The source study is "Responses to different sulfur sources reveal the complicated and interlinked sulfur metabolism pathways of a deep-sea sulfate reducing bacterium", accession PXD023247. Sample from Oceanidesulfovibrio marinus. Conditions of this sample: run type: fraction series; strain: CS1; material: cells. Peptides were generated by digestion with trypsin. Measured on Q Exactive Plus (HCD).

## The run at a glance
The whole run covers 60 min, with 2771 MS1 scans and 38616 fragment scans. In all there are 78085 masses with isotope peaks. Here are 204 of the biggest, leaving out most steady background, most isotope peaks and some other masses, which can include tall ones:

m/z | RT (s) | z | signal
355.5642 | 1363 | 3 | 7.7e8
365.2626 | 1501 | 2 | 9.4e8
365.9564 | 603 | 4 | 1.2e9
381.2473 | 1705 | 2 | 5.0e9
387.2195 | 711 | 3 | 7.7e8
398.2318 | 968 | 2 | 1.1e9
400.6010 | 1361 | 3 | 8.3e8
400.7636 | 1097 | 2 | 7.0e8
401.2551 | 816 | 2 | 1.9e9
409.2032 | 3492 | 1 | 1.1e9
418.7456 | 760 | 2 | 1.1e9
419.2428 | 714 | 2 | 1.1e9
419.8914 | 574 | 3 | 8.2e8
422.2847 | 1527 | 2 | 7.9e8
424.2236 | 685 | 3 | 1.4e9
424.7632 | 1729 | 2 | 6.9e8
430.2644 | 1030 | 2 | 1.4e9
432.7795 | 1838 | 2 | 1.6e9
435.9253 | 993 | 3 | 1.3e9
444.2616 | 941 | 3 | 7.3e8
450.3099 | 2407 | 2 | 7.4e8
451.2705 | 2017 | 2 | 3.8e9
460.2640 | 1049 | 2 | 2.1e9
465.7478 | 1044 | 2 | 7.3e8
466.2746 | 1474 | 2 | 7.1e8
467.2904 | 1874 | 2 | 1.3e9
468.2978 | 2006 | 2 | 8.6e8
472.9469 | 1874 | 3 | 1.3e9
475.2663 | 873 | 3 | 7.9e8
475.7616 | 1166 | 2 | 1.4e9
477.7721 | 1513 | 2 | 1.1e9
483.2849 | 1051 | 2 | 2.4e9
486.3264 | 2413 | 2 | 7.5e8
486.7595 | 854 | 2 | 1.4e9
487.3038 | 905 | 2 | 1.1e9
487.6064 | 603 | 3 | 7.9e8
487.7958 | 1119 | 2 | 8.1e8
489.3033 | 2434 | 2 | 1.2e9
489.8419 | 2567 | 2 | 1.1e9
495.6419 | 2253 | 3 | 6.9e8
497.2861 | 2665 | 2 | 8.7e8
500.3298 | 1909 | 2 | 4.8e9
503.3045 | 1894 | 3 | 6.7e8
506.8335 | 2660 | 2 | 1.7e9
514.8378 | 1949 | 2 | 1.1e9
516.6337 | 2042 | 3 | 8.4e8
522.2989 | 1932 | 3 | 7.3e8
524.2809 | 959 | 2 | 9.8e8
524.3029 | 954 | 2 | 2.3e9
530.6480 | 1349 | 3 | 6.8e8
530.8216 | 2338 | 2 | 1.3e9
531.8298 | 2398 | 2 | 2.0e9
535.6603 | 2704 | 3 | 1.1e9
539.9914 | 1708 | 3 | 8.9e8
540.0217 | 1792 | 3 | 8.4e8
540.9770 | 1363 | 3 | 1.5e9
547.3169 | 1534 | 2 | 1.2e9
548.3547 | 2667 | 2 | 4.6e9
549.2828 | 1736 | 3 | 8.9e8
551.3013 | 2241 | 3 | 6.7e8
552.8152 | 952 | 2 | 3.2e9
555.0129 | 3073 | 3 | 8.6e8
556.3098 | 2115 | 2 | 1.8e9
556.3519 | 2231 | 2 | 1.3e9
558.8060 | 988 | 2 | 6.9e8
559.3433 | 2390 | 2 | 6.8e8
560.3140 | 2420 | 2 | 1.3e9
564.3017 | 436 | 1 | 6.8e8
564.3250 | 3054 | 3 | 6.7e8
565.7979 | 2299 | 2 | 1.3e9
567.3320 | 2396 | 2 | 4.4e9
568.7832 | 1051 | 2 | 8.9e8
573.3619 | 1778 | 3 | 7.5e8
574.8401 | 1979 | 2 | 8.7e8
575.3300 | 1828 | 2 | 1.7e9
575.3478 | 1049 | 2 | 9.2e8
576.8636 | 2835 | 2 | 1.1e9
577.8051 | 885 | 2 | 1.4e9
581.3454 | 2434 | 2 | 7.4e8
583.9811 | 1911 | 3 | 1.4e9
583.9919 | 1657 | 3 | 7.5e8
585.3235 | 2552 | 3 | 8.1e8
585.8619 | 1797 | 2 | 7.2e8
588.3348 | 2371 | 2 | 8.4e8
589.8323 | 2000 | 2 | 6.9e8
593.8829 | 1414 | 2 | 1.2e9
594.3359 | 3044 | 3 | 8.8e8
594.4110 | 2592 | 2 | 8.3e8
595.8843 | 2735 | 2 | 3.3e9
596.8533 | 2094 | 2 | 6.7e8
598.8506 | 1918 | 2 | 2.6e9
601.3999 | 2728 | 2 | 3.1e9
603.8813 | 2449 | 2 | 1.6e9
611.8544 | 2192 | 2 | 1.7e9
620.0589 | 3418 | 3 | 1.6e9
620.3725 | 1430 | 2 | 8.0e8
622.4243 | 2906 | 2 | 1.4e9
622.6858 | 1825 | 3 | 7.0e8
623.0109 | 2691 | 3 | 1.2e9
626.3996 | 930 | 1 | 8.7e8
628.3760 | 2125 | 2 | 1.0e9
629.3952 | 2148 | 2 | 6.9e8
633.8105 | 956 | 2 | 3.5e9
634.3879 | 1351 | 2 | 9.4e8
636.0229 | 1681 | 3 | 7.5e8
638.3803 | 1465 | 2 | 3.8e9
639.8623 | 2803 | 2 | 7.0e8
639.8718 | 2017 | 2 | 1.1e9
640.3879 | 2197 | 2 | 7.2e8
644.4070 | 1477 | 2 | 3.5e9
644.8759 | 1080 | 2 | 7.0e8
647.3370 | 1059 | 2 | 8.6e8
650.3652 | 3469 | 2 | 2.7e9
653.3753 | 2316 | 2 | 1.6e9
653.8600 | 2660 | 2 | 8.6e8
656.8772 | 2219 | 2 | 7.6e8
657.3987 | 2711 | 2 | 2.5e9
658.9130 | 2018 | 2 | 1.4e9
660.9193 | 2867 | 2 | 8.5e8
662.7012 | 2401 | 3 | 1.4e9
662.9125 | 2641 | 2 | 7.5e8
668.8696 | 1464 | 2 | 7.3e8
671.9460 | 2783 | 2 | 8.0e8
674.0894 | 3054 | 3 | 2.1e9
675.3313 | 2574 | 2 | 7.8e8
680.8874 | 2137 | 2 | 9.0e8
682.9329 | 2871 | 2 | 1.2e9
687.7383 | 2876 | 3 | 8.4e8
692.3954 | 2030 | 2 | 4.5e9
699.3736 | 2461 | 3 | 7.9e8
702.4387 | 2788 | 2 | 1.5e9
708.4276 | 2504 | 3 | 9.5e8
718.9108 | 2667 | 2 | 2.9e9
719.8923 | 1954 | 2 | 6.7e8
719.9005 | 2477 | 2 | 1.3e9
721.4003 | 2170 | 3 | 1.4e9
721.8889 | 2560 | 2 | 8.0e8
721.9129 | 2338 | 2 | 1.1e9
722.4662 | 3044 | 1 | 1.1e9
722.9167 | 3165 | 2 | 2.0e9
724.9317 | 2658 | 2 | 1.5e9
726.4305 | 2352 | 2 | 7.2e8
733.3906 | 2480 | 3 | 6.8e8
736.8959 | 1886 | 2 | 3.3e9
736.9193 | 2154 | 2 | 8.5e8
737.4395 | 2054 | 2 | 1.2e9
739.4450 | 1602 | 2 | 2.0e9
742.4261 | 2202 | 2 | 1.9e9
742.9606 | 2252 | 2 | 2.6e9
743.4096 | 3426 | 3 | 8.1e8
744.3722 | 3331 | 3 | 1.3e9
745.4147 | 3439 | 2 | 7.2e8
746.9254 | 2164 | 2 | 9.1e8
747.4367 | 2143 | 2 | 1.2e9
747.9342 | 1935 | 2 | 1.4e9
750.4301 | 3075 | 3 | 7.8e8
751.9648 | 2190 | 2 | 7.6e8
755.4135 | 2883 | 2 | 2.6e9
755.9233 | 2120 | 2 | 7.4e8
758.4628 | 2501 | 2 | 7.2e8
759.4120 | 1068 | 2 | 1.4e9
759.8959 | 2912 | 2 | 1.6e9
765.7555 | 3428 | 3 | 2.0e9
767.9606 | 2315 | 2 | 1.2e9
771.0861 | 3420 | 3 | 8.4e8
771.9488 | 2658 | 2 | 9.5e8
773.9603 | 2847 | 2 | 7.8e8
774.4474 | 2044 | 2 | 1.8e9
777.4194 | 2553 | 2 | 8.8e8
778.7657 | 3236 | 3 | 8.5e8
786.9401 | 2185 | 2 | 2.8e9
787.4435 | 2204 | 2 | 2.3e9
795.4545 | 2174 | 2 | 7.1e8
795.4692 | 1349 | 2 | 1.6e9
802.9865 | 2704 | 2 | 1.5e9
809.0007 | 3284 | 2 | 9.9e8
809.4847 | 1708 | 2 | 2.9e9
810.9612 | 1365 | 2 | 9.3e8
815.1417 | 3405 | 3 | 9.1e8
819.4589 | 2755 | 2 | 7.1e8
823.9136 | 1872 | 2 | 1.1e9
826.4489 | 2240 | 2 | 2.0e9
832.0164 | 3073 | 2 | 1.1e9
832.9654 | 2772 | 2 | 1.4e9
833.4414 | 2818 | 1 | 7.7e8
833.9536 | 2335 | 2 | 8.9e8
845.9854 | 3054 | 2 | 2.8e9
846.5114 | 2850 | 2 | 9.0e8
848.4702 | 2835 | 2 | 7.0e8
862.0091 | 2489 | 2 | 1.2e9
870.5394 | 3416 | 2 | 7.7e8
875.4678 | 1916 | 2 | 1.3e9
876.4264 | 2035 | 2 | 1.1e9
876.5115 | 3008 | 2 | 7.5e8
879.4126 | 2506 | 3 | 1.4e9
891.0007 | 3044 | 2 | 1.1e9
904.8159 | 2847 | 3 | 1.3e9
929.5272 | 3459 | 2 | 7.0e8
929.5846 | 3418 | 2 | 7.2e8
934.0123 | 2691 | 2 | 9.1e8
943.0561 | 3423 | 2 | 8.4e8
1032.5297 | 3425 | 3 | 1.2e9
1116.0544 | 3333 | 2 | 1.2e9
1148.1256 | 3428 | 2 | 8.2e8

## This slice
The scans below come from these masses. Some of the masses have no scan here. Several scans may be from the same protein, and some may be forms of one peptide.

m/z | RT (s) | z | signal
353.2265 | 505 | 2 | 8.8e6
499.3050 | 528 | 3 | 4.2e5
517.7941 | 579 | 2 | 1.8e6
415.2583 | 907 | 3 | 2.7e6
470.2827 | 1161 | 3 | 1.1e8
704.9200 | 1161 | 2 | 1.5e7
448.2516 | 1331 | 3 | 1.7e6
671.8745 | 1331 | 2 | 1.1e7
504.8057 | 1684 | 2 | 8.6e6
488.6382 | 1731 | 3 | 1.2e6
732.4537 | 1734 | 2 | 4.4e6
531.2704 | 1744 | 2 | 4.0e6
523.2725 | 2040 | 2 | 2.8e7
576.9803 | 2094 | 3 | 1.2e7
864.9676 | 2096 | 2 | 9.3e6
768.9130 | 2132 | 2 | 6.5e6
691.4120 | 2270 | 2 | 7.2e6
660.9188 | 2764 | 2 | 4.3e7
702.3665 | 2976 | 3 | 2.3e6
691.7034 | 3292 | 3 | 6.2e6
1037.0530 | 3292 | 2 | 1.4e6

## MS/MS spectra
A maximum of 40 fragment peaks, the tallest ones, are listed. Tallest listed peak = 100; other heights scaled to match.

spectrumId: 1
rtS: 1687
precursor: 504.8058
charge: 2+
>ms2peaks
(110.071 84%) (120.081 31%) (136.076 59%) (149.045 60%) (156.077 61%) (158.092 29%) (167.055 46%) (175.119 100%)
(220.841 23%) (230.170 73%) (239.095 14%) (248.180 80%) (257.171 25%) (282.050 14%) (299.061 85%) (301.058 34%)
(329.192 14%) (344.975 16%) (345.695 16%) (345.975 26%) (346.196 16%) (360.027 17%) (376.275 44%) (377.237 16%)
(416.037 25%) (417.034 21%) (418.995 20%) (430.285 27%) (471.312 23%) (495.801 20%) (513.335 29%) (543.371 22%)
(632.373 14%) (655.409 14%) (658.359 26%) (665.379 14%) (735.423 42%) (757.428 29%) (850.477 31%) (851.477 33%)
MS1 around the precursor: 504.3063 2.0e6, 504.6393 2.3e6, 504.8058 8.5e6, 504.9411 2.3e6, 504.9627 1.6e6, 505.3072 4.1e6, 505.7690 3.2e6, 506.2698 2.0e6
Top candidate: (tmt)-FITSGVR 0.90
Fragment assignments: y_1 (175.12), cleaved tag (230.17), b_5 (735.42), immonium F (120.08), y_1-NH3 (158.09), precursor-H2O^2 (495.80), b_1 (377.24), y_6 (632.37)

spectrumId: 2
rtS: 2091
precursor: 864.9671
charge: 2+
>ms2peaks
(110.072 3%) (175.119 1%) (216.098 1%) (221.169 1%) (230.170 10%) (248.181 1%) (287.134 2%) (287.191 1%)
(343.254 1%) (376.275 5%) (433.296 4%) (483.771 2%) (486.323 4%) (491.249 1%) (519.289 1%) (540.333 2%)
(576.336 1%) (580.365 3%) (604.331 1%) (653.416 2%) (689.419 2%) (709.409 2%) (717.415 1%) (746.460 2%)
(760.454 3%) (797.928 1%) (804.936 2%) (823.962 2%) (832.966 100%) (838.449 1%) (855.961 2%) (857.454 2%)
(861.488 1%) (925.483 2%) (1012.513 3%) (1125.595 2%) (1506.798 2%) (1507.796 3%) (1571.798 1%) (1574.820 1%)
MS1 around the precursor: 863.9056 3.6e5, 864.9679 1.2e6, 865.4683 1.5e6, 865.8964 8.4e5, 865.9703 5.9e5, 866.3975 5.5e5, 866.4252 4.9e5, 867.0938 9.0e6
Top candidate: (tmt)-GGM(ox)ILSSEEFGK(tmt) 0.99
Fragment assignments: precursor-CH4SO^2 (832.97), cleaved tag (230.17), y_1 (376.28), y_2 (433.30), y_7 (1012.51), y_3 (580.37), b_5-CH4SO (653.42), y_4 (709.41), precursor-H2O^2 (855.96), b_4-CH4SO (540.33), y_6 (925.48), y_8 (1125.60), a_5 (689.42), b_5 (717.42), a_4 (576.34), b_4 (604.33), b_3 (491.25), b_1 (287.19), y_5 (838.45)

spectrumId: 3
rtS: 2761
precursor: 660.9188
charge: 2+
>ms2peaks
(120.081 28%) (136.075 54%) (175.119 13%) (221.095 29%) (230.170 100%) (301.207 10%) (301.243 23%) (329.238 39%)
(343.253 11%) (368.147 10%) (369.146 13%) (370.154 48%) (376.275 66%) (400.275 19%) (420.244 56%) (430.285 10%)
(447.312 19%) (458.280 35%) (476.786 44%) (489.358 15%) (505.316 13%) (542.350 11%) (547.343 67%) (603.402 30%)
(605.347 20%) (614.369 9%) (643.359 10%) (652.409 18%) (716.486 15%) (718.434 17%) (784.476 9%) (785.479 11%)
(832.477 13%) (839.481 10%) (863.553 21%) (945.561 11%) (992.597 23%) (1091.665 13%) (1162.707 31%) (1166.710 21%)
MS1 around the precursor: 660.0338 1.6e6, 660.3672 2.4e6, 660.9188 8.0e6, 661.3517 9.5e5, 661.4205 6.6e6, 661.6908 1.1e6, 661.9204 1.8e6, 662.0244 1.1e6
Top candidate: (tmt)-VEFINLK(tmt) 0.99
Fragment assignments: cleaved tag (230.17), y_1 (376.28), b_1 (329.24), b_2 (458.28), y_3 (603.40), immonium F (120.08), a_1 (301.24), y_6 (992.60), y_5 (863.55), b_3 (605.35), precursor-NH3^2 (652.41), b_4 (718.43), y_4 (716.49), y_2 (489.36), b_5 (832.48), b_6 (945.56), a_2 (430.29)

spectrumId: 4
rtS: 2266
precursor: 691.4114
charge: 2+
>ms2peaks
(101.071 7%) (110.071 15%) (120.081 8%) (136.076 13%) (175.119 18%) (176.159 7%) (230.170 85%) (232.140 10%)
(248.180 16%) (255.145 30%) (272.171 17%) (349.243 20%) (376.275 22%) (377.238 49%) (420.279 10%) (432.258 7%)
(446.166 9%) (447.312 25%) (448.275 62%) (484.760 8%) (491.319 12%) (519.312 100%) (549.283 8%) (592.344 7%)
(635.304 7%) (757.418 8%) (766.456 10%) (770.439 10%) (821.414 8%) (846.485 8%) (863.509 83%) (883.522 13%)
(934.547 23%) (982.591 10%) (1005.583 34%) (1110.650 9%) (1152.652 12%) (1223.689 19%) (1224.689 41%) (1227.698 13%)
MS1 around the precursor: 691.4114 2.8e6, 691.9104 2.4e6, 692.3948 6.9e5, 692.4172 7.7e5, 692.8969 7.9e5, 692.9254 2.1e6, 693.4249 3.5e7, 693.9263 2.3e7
Top candidate: (tmt)-FAAPPGLVQPR 0.99
Fragment assignments: b_3 (519.31), cleaved tag (230.17), y_8 (863.51), b_2 (448.28), b_1 (377.24), y_10 (1005.58), y_2-NH3 (255.15), y_9 (934.55), a_1 (349.24), y_1 (175.12), y_2 (272.17), b_7 (883.52), a_3 (491.32), y_7 (766.46), a_2 (420.28), b_8 (982.59), b_6 (770.44), b_9 (1110.65), immonium F (120.08), y_8-NH3 (846.49), int PPGLVQ (592.34), immonium Q (101.07), y_8^2 (432.26)

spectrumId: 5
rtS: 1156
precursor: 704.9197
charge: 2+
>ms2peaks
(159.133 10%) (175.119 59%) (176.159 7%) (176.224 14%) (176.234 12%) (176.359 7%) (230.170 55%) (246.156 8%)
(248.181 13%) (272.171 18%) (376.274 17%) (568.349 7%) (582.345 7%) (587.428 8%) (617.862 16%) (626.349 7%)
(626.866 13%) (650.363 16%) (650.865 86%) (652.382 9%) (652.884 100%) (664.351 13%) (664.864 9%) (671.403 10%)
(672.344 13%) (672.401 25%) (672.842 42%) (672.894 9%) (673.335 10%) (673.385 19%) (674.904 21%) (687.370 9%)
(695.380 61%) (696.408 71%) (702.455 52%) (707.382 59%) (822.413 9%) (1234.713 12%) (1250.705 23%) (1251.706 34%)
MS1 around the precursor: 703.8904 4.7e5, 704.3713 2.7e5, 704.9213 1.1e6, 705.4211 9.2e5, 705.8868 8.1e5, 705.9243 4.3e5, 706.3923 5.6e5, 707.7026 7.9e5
Top candidate: (tmt)-K(tmt)DVQSFAR 0.95
Fragment assignments: precursor-NH3^2 (696.41), y_6 (707.38), y_1 (175.12), cleaved tag (230.17), b_2 (702.46), b_7^2 (617.86), b_7 (1234.71), y_7 (822.41), b_1 (587.43), y_2 (246.16), b_6^2 (582.35)

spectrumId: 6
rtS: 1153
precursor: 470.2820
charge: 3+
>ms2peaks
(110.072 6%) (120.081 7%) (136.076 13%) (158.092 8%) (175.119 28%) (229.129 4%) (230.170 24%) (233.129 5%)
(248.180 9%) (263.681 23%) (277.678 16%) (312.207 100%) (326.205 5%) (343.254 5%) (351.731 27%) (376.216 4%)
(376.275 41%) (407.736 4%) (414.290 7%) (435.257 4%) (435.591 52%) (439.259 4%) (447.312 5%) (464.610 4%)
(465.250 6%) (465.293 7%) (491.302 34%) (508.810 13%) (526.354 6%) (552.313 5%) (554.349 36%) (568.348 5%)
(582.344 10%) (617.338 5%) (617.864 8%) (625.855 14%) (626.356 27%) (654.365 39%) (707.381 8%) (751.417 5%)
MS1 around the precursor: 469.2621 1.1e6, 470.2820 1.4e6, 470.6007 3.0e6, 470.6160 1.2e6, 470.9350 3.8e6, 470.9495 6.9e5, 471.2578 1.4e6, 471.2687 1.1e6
Same neutral mass as scan 5, at another charge and at about the same time. Shared peaks include scan 5's b_6^2, b_7^2, y_1 and y_6.
Top candidate: (tmt)-K(tmt)DVQSFAR 0.99
Fragment assignments: y_1 (175.12), b_2^2 (351.73), cleaved tag (230.17), b_5^2 (508.81), b_6^2 (582.34), b_7^2 (617.86), y_6 (707.38), y_1-NH3 (158.09), b_4^2 (465.29), immonium F (120.08), precursor-NH3^3 (464.61), y_2-NH3 (229.13)

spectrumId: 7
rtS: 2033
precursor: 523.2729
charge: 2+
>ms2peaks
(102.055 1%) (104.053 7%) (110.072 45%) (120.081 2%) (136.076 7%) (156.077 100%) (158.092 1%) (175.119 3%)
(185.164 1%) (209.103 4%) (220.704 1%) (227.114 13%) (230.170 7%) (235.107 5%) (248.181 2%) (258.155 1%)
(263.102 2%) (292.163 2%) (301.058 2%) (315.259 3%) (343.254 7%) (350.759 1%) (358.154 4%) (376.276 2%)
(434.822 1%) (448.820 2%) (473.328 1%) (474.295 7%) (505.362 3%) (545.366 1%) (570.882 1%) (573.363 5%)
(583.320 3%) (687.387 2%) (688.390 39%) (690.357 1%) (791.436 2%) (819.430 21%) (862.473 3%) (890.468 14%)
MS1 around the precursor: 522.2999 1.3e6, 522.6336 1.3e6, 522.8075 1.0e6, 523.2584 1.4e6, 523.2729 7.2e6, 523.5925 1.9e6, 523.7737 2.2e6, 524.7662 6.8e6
Top candidate: (tmt)-LMVDMAH 0.99
Fragment assignments: y_1 (156.08), immonium H (110.07), b_4 (688.39), b_5 (819.43), b_6 (890.47), y_2 (227.11), b_2 (474.30), cleaved tag (230.17), immonium M (104.05), b_1 (343.25), b_3 (573.36), y_3 (358.15), y_2-H2O (209.10), a_6 (862.47), a_1 (315.26), a_5 (791.44), a_3 (545.37)

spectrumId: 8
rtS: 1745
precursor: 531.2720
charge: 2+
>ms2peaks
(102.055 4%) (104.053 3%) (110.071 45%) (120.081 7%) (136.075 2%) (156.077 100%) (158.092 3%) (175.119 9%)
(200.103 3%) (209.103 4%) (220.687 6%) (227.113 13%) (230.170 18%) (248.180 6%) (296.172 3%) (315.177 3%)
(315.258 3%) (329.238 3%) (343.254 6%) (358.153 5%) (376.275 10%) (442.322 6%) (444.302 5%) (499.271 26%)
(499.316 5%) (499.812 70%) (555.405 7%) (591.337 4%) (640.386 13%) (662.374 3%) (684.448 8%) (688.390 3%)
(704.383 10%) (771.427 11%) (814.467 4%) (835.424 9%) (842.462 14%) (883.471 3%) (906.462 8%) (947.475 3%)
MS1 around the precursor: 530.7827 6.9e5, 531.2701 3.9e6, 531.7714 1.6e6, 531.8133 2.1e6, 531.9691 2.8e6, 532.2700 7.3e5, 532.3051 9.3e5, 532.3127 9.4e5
Against scan 7, the neutral mass is about 16.00 Da heavier. Recurring here: that scan's b_1, y_1, y_2 and y_3. Moved by the same mass: scan 7's b_4 to 704.38, b_5 to 835.42, b_6 to 906.46.
Top candidate: (tmt)-LM(ox)VDMAH 0.95
Fragment assignments: y_1 (156.08), immonium H (110.07), precursor-CH4SO^2 (499.27), cleaved tag (230.17), b_6-CH4SO (842.46), b_4-CH4SO (640.39), y_2 (227.11), b_5-CH4SO (771.43), b_4 (704.38), b_5 (835.42), b_6 (906.46), b_1 (343.25), y_3 (358.15), y_2-H2O (209.10), immonium M (104.05), a_1 (315.26)

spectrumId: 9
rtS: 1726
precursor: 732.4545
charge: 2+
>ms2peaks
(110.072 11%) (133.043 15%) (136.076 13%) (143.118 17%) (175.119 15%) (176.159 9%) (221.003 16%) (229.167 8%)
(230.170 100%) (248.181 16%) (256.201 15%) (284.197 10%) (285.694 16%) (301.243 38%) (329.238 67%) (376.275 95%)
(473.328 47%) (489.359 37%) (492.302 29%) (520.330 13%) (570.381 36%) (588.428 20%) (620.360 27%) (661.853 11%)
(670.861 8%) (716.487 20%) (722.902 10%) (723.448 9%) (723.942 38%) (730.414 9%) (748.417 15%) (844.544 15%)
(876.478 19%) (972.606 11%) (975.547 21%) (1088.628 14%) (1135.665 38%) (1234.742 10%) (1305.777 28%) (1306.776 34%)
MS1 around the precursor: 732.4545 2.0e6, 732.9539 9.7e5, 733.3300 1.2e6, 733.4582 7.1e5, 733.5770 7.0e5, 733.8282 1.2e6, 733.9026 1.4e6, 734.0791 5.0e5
Top candidate: (tmt)-VYQQQVLK(tmt) 0.99
Fragment assignments: cleaved tag (230.17), y_1 (376.28), b_1 (329.24), a_1 (301.24), precursor-NH3^2 (723.94), y_7 (1135.67), y_2 (489.36), b_2 (492.30), b_3 (620.36), b_6 (975.55), y_4 (716.49), y_3 (588.43), b_5 (876.48), b_4 (748.42), y_5 (844.54), b_7 (1088.63), immonium Y (136.08), y_6 (972.61), b_4-H2O (730.41), precursor-H2O^2 (723.45)

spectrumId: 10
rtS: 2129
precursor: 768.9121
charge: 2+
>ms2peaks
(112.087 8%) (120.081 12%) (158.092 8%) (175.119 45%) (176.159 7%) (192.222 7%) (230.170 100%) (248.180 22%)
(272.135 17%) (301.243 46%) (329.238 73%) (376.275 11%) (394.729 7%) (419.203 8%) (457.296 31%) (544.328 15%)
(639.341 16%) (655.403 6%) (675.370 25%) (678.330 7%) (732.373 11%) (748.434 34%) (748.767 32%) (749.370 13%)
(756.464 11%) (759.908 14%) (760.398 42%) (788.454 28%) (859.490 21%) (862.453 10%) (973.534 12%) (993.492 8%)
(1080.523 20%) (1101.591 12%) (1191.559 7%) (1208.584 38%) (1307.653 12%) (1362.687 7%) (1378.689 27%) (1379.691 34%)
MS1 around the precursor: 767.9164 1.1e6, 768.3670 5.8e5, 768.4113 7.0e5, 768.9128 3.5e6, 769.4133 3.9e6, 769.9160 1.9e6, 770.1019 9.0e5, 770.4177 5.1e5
Top candidate: (tmt)-VQSMLANQFNR 0.99
Fragment assignments: cleaved tag (230.17), b_1 (329.24), a_1 (301.24), y_1 (175.12), precursor-NH3^2 (760.40), y_10 (1208.58), b_2 (457.30), b_5 (788.45), b_4 (675.37), b_6 (859.49), y_9 (1080.52), y_2-NH3 (272.14), b_3 (544.33), precursor-H2O^2 (759.91), y_6 (749.37), b_7 (973.53), b_8 (1101.59), immonium F (120.08), y_7 (862.45), y_3-NH3 (419.20), y_1-NH3 (158.09), y_8 (993.49), immonium R-NH3 (112.09), y_5 (678.33), y_10-NH3 (1191.56)

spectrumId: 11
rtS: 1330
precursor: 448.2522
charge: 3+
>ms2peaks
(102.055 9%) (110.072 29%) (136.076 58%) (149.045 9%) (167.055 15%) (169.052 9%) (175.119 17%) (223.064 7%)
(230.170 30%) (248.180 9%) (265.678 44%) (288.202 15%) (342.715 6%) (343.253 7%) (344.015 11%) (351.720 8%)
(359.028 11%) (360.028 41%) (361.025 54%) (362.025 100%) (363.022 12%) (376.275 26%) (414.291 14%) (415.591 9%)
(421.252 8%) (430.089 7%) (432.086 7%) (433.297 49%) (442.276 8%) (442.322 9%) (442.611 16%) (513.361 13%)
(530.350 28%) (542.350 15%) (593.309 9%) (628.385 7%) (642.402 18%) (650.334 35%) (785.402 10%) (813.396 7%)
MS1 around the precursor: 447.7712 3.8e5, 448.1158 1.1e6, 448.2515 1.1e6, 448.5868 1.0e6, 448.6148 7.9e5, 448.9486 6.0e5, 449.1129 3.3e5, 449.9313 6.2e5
Top candidate: (tmt)-YAEGYPGK(tmt) 0.99
Fragment assignments: immonium Y (136.08), y_2 (433.30), y_3^2 (265.68), b_4 (650.33), cleaved tag (230.17), y_3 (530.35), y_1 (376.28), a_5 (785.40), immonium E (102.06), b_3 (593.31), b_5 (813.40)

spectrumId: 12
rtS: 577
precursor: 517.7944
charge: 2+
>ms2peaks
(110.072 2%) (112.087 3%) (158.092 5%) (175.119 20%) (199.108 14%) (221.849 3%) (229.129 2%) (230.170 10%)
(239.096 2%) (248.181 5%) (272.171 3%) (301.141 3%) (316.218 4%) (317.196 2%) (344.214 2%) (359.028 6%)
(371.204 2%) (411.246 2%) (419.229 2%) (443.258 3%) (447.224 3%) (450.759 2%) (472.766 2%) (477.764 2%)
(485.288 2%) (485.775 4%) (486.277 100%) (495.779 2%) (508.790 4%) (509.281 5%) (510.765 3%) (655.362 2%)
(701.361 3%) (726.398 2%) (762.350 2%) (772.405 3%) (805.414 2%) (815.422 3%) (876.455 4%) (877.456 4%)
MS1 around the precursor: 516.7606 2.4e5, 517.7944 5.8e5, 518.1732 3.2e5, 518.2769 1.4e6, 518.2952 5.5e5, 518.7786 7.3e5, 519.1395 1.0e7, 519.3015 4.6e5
Top candidate: (tmt)-NALSSSAR 0.90
Fragment assignments: y_1 (175.12), cleaved tag (230.17), y_1-NH3 (158.09), precursor-NH3^2 (509.28), a_1 (316.22), precursor-H2O^2 (508.79), b_6-NH3 (772.41), immonium R-NH3 (112.09), y_2-NH3 (229.13), b_1 (344.21)

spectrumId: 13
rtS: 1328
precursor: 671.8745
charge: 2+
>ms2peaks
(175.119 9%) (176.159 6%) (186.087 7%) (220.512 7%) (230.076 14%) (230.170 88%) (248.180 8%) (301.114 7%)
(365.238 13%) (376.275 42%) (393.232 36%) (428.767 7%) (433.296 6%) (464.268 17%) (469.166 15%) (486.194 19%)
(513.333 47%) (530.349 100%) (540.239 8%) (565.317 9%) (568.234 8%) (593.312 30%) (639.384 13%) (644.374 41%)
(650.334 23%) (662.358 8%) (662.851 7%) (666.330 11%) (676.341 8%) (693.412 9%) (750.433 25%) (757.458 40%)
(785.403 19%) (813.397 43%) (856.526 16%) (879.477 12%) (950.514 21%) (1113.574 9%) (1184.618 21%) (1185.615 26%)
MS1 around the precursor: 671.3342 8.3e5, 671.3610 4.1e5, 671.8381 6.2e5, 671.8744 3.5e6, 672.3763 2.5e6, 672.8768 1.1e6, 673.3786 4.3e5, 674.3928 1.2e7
The same neutral mass as scan 11, at another charge and at about the same time. Recurring here: scan 11's b_3, b_4, b_5, y_1, y_2 and y_3.
Top candidate: (tmt)-YAEGYPGK(tmt) 0.99
Fragment assignments: y_3 (530.35), cleaved tag (230.17), b_5 (813.40), y_1 (376.28), b_1 (393.23), b_3 (593.31), y_5 (750.43), b_4 (650.33), y_7 (950.51), a_5 (785.40), b_2 (464.27), a_1 (365.24), y_6 (879.48), a_3 (565.32), y_4 (693.41), y_2 (433.30)

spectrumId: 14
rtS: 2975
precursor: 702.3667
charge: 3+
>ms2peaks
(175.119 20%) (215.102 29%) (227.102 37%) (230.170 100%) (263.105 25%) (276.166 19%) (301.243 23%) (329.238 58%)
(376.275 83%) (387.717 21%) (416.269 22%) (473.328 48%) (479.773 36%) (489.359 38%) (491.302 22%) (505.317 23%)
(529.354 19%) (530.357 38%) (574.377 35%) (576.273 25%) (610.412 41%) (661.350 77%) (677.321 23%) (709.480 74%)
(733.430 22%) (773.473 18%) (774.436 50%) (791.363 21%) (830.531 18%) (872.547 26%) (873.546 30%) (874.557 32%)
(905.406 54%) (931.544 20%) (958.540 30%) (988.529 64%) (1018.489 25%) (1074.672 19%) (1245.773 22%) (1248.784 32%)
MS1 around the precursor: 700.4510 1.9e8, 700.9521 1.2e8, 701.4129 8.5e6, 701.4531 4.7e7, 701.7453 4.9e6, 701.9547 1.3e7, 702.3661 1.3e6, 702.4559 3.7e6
Top candidate: (tmt)-VGGW(diox)IVDVLNNTGNETR 0.85
Fragment assignments: cleaved tag (230.17), b_4 (661.35), b_7 (988.53), b_1 (329.24), y_8 (905.41), b_5 (774.44), y_9 (1018.49), y_5 (576.27), a_1 (301.24), y_6 (677.32), y_7 (791.36), y_1 (175.12), y_2 (276.17)

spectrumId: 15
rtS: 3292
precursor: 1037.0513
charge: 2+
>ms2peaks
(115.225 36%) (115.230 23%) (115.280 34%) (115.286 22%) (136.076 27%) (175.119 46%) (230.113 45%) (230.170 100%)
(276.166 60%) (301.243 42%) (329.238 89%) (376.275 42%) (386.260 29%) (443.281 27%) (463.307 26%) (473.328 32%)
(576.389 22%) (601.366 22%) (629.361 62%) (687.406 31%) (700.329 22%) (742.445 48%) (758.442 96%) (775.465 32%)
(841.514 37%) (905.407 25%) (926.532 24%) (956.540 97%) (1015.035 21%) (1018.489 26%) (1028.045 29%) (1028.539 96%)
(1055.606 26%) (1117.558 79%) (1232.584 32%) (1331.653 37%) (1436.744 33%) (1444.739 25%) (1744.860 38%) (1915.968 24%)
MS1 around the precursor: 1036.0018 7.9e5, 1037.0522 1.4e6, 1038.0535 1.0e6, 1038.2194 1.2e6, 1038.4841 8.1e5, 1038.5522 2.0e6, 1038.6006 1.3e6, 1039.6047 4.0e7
Against scan 14, this peptide measures about 31.99 Da lighter. Recurring here: scan 14's b_1, y_1, y_2, y_8 and y_9. Shifted by that mass: scan 14's b_4 to 629.36, b_5 to 742.45, b_7 to 956.54.
Top candidate: (tmt)-VGGWIVDVLNNTGNETR 0.99
Fragment assignments: cleaved tag (230.17), b_7 (956.54), precursor-NH3^2 (1028.54), b_1 (329.24), y_10 (1117.56), b_4 (629.36), y_2 (276.17), b_5 (742.45), y_1 (175.12), a_1 (301.24), y_16 (1744.86), y_12 (1331.65), b_6 (841.51), y_11 (1232.58), b_2 (386.26), precursor-H2O^2 (1028.05), b_3 (443.28), b_8 (1055.61), y_9 (1018.49), y_8 (905.41), y_13 (1444.74), a_4 (601.37)

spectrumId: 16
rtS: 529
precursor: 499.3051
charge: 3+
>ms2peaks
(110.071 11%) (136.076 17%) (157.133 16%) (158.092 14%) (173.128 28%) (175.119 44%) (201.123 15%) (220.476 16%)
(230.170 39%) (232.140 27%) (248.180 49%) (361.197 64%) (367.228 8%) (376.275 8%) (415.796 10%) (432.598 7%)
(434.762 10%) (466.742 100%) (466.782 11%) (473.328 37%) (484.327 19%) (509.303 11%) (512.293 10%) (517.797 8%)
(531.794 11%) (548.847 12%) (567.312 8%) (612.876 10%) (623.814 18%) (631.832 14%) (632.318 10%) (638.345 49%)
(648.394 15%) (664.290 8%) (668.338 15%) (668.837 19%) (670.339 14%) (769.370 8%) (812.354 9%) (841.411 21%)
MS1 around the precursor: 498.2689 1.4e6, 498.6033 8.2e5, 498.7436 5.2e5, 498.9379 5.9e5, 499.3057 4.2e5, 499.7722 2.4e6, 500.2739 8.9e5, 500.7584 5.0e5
Top candidate: SLAQEHK(tmt)PK(tmt) 0.99
Fragment assignments: cleaved tag (230.17), y_2 (473.33), a_2 (173.13), y_4^2 (484.33), b_2 (201.12), y_7^2 (648.39), y_5^2 (548.85), immonium H (110.07), y_3^2 (415.80), b_7^2 (512.29), y_6^2 (612.88), y_1 (376.28), y_7^3 (432.60)

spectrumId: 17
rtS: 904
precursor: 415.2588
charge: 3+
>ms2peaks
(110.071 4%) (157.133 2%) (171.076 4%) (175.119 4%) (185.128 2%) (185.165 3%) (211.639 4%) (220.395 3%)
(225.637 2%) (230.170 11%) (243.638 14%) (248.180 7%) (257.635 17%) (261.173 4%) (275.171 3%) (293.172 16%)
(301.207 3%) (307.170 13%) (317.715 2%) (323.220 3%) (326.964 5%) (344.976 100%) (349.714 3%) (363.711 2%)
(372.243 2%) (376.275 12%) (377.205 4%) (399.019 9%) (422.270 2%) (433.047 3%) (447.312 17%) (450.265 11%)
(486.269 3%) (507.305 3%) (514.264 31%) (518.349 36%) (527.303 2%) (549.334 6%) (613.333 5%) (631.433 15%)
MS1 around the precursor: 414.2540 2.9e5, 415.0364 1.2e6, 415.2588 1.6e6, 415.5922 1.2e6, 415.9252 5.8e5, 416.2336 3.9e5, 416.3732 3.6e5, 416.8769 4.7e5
Top candidate: (tmt)-M(ox)HVIAAK(tmt) 0.99
Fragment assignments: y_3 (518.35), b_2 (514.26), b_2^2 (257.64), y_2 (447.31), y_4 (631.43), b_3^2 (307.17), y_1 (376.28), cleaved tag (230.17), b_2-CH4SO (450.27), b_3-CH4SO (549.33), b_3 (613.33), b_1 (377.21), immonium H (110.07), a_2 (486.27), int IA-CO (157.13), b_4^2 (363.71), int IA (185.13)

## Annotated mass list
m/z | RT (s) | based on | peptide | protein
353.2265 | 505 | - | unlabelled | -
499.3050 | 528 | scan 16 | SLAQEHK(tmt)PK(tmt) | glyA
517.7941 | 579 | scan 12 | (tmt)-NALSSSAR | Extracellular solute-binding protein (A0ABX6NDW9)
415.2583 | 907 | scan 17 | (tmt)-M(ox)HVIAAK(tmt) | glyA
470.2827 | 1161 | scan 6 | (tmt)-K(tmt)DVQSFAR | glyA
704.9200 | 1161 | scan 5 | (tmt)-K(tmt)DVQSFAR | glyA
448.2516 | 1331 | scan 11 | (tmt)-YAEGYPGK(tmt) | glyA
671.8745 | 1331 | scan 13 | (tmt)-YAEGYPGK(tmt) | glyA
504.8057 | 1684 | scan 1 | (tmt)-FITSGVR | glyA
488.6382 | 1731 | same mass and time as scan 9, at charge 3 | (tmt)-VYQQQVLK(tmt) | glyA
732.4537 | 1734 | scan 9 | (tmt)-VYQQQVLK(tmt) | glyA
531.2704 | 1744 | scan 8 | (tmt)-LM(ox)VDMAH | glyA
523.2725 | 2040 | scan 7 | (tmt)-LMVDMAH | glyA
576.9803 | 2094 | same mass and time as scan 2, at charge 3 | (tmt)-GGM(ox)ILSSEEFGK(tmt) | glyA
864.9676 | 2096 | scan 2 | (tmt)-GGM(ox)ILSSEEFGK(tmt) | glyA
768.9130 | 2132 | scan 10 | (tmt)-VQSMLANQFNR | Extracellular solute-binding protein (A0ABX6NDW9)
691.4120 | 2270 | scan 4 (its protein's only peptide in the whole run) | (tmt)-FAAPPGLVQPR | Translation initiation factor eIF2B subunit gamma (A0A6P1ZJ62) (rests on one peptide)
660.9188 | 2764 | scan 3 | (tmt)-VEFINLK(tmt) | Extracellular solute-binding protein (A0ABX6NDW9)
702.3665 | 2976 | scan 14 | (tmt)-VGGW(diox)IVDVLNNTGNETR | glyA
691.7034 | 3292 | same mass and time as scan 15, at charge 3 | (tmt)-VGGWIVDVLNNTGNETR | glyA
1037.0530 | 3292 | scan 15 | (tmt)-VGGWIVDVLNNTGNETR | glyA

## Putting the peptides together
- Scans 1, 2, 5, 6, 7, 8, 9, 11, 13, 14, 15, 16 and 17: 9 peptides of Serine hydroxymethyltransferase (glyA, A0ABX6NE86). These scans cover residues 51-58, 157-165, 194-200, 233-244, 260-266, 280-287, 351-357, 376-392 and 398-405 of its 412 residues.
- Scans 3, 10 and 12: 3 peptides of Extracellular solute-binding protein (E8L03_03190, A0ABX6NDW9). These scans cover residues 60-66, 166-173 and 283-293 of its 346 residues.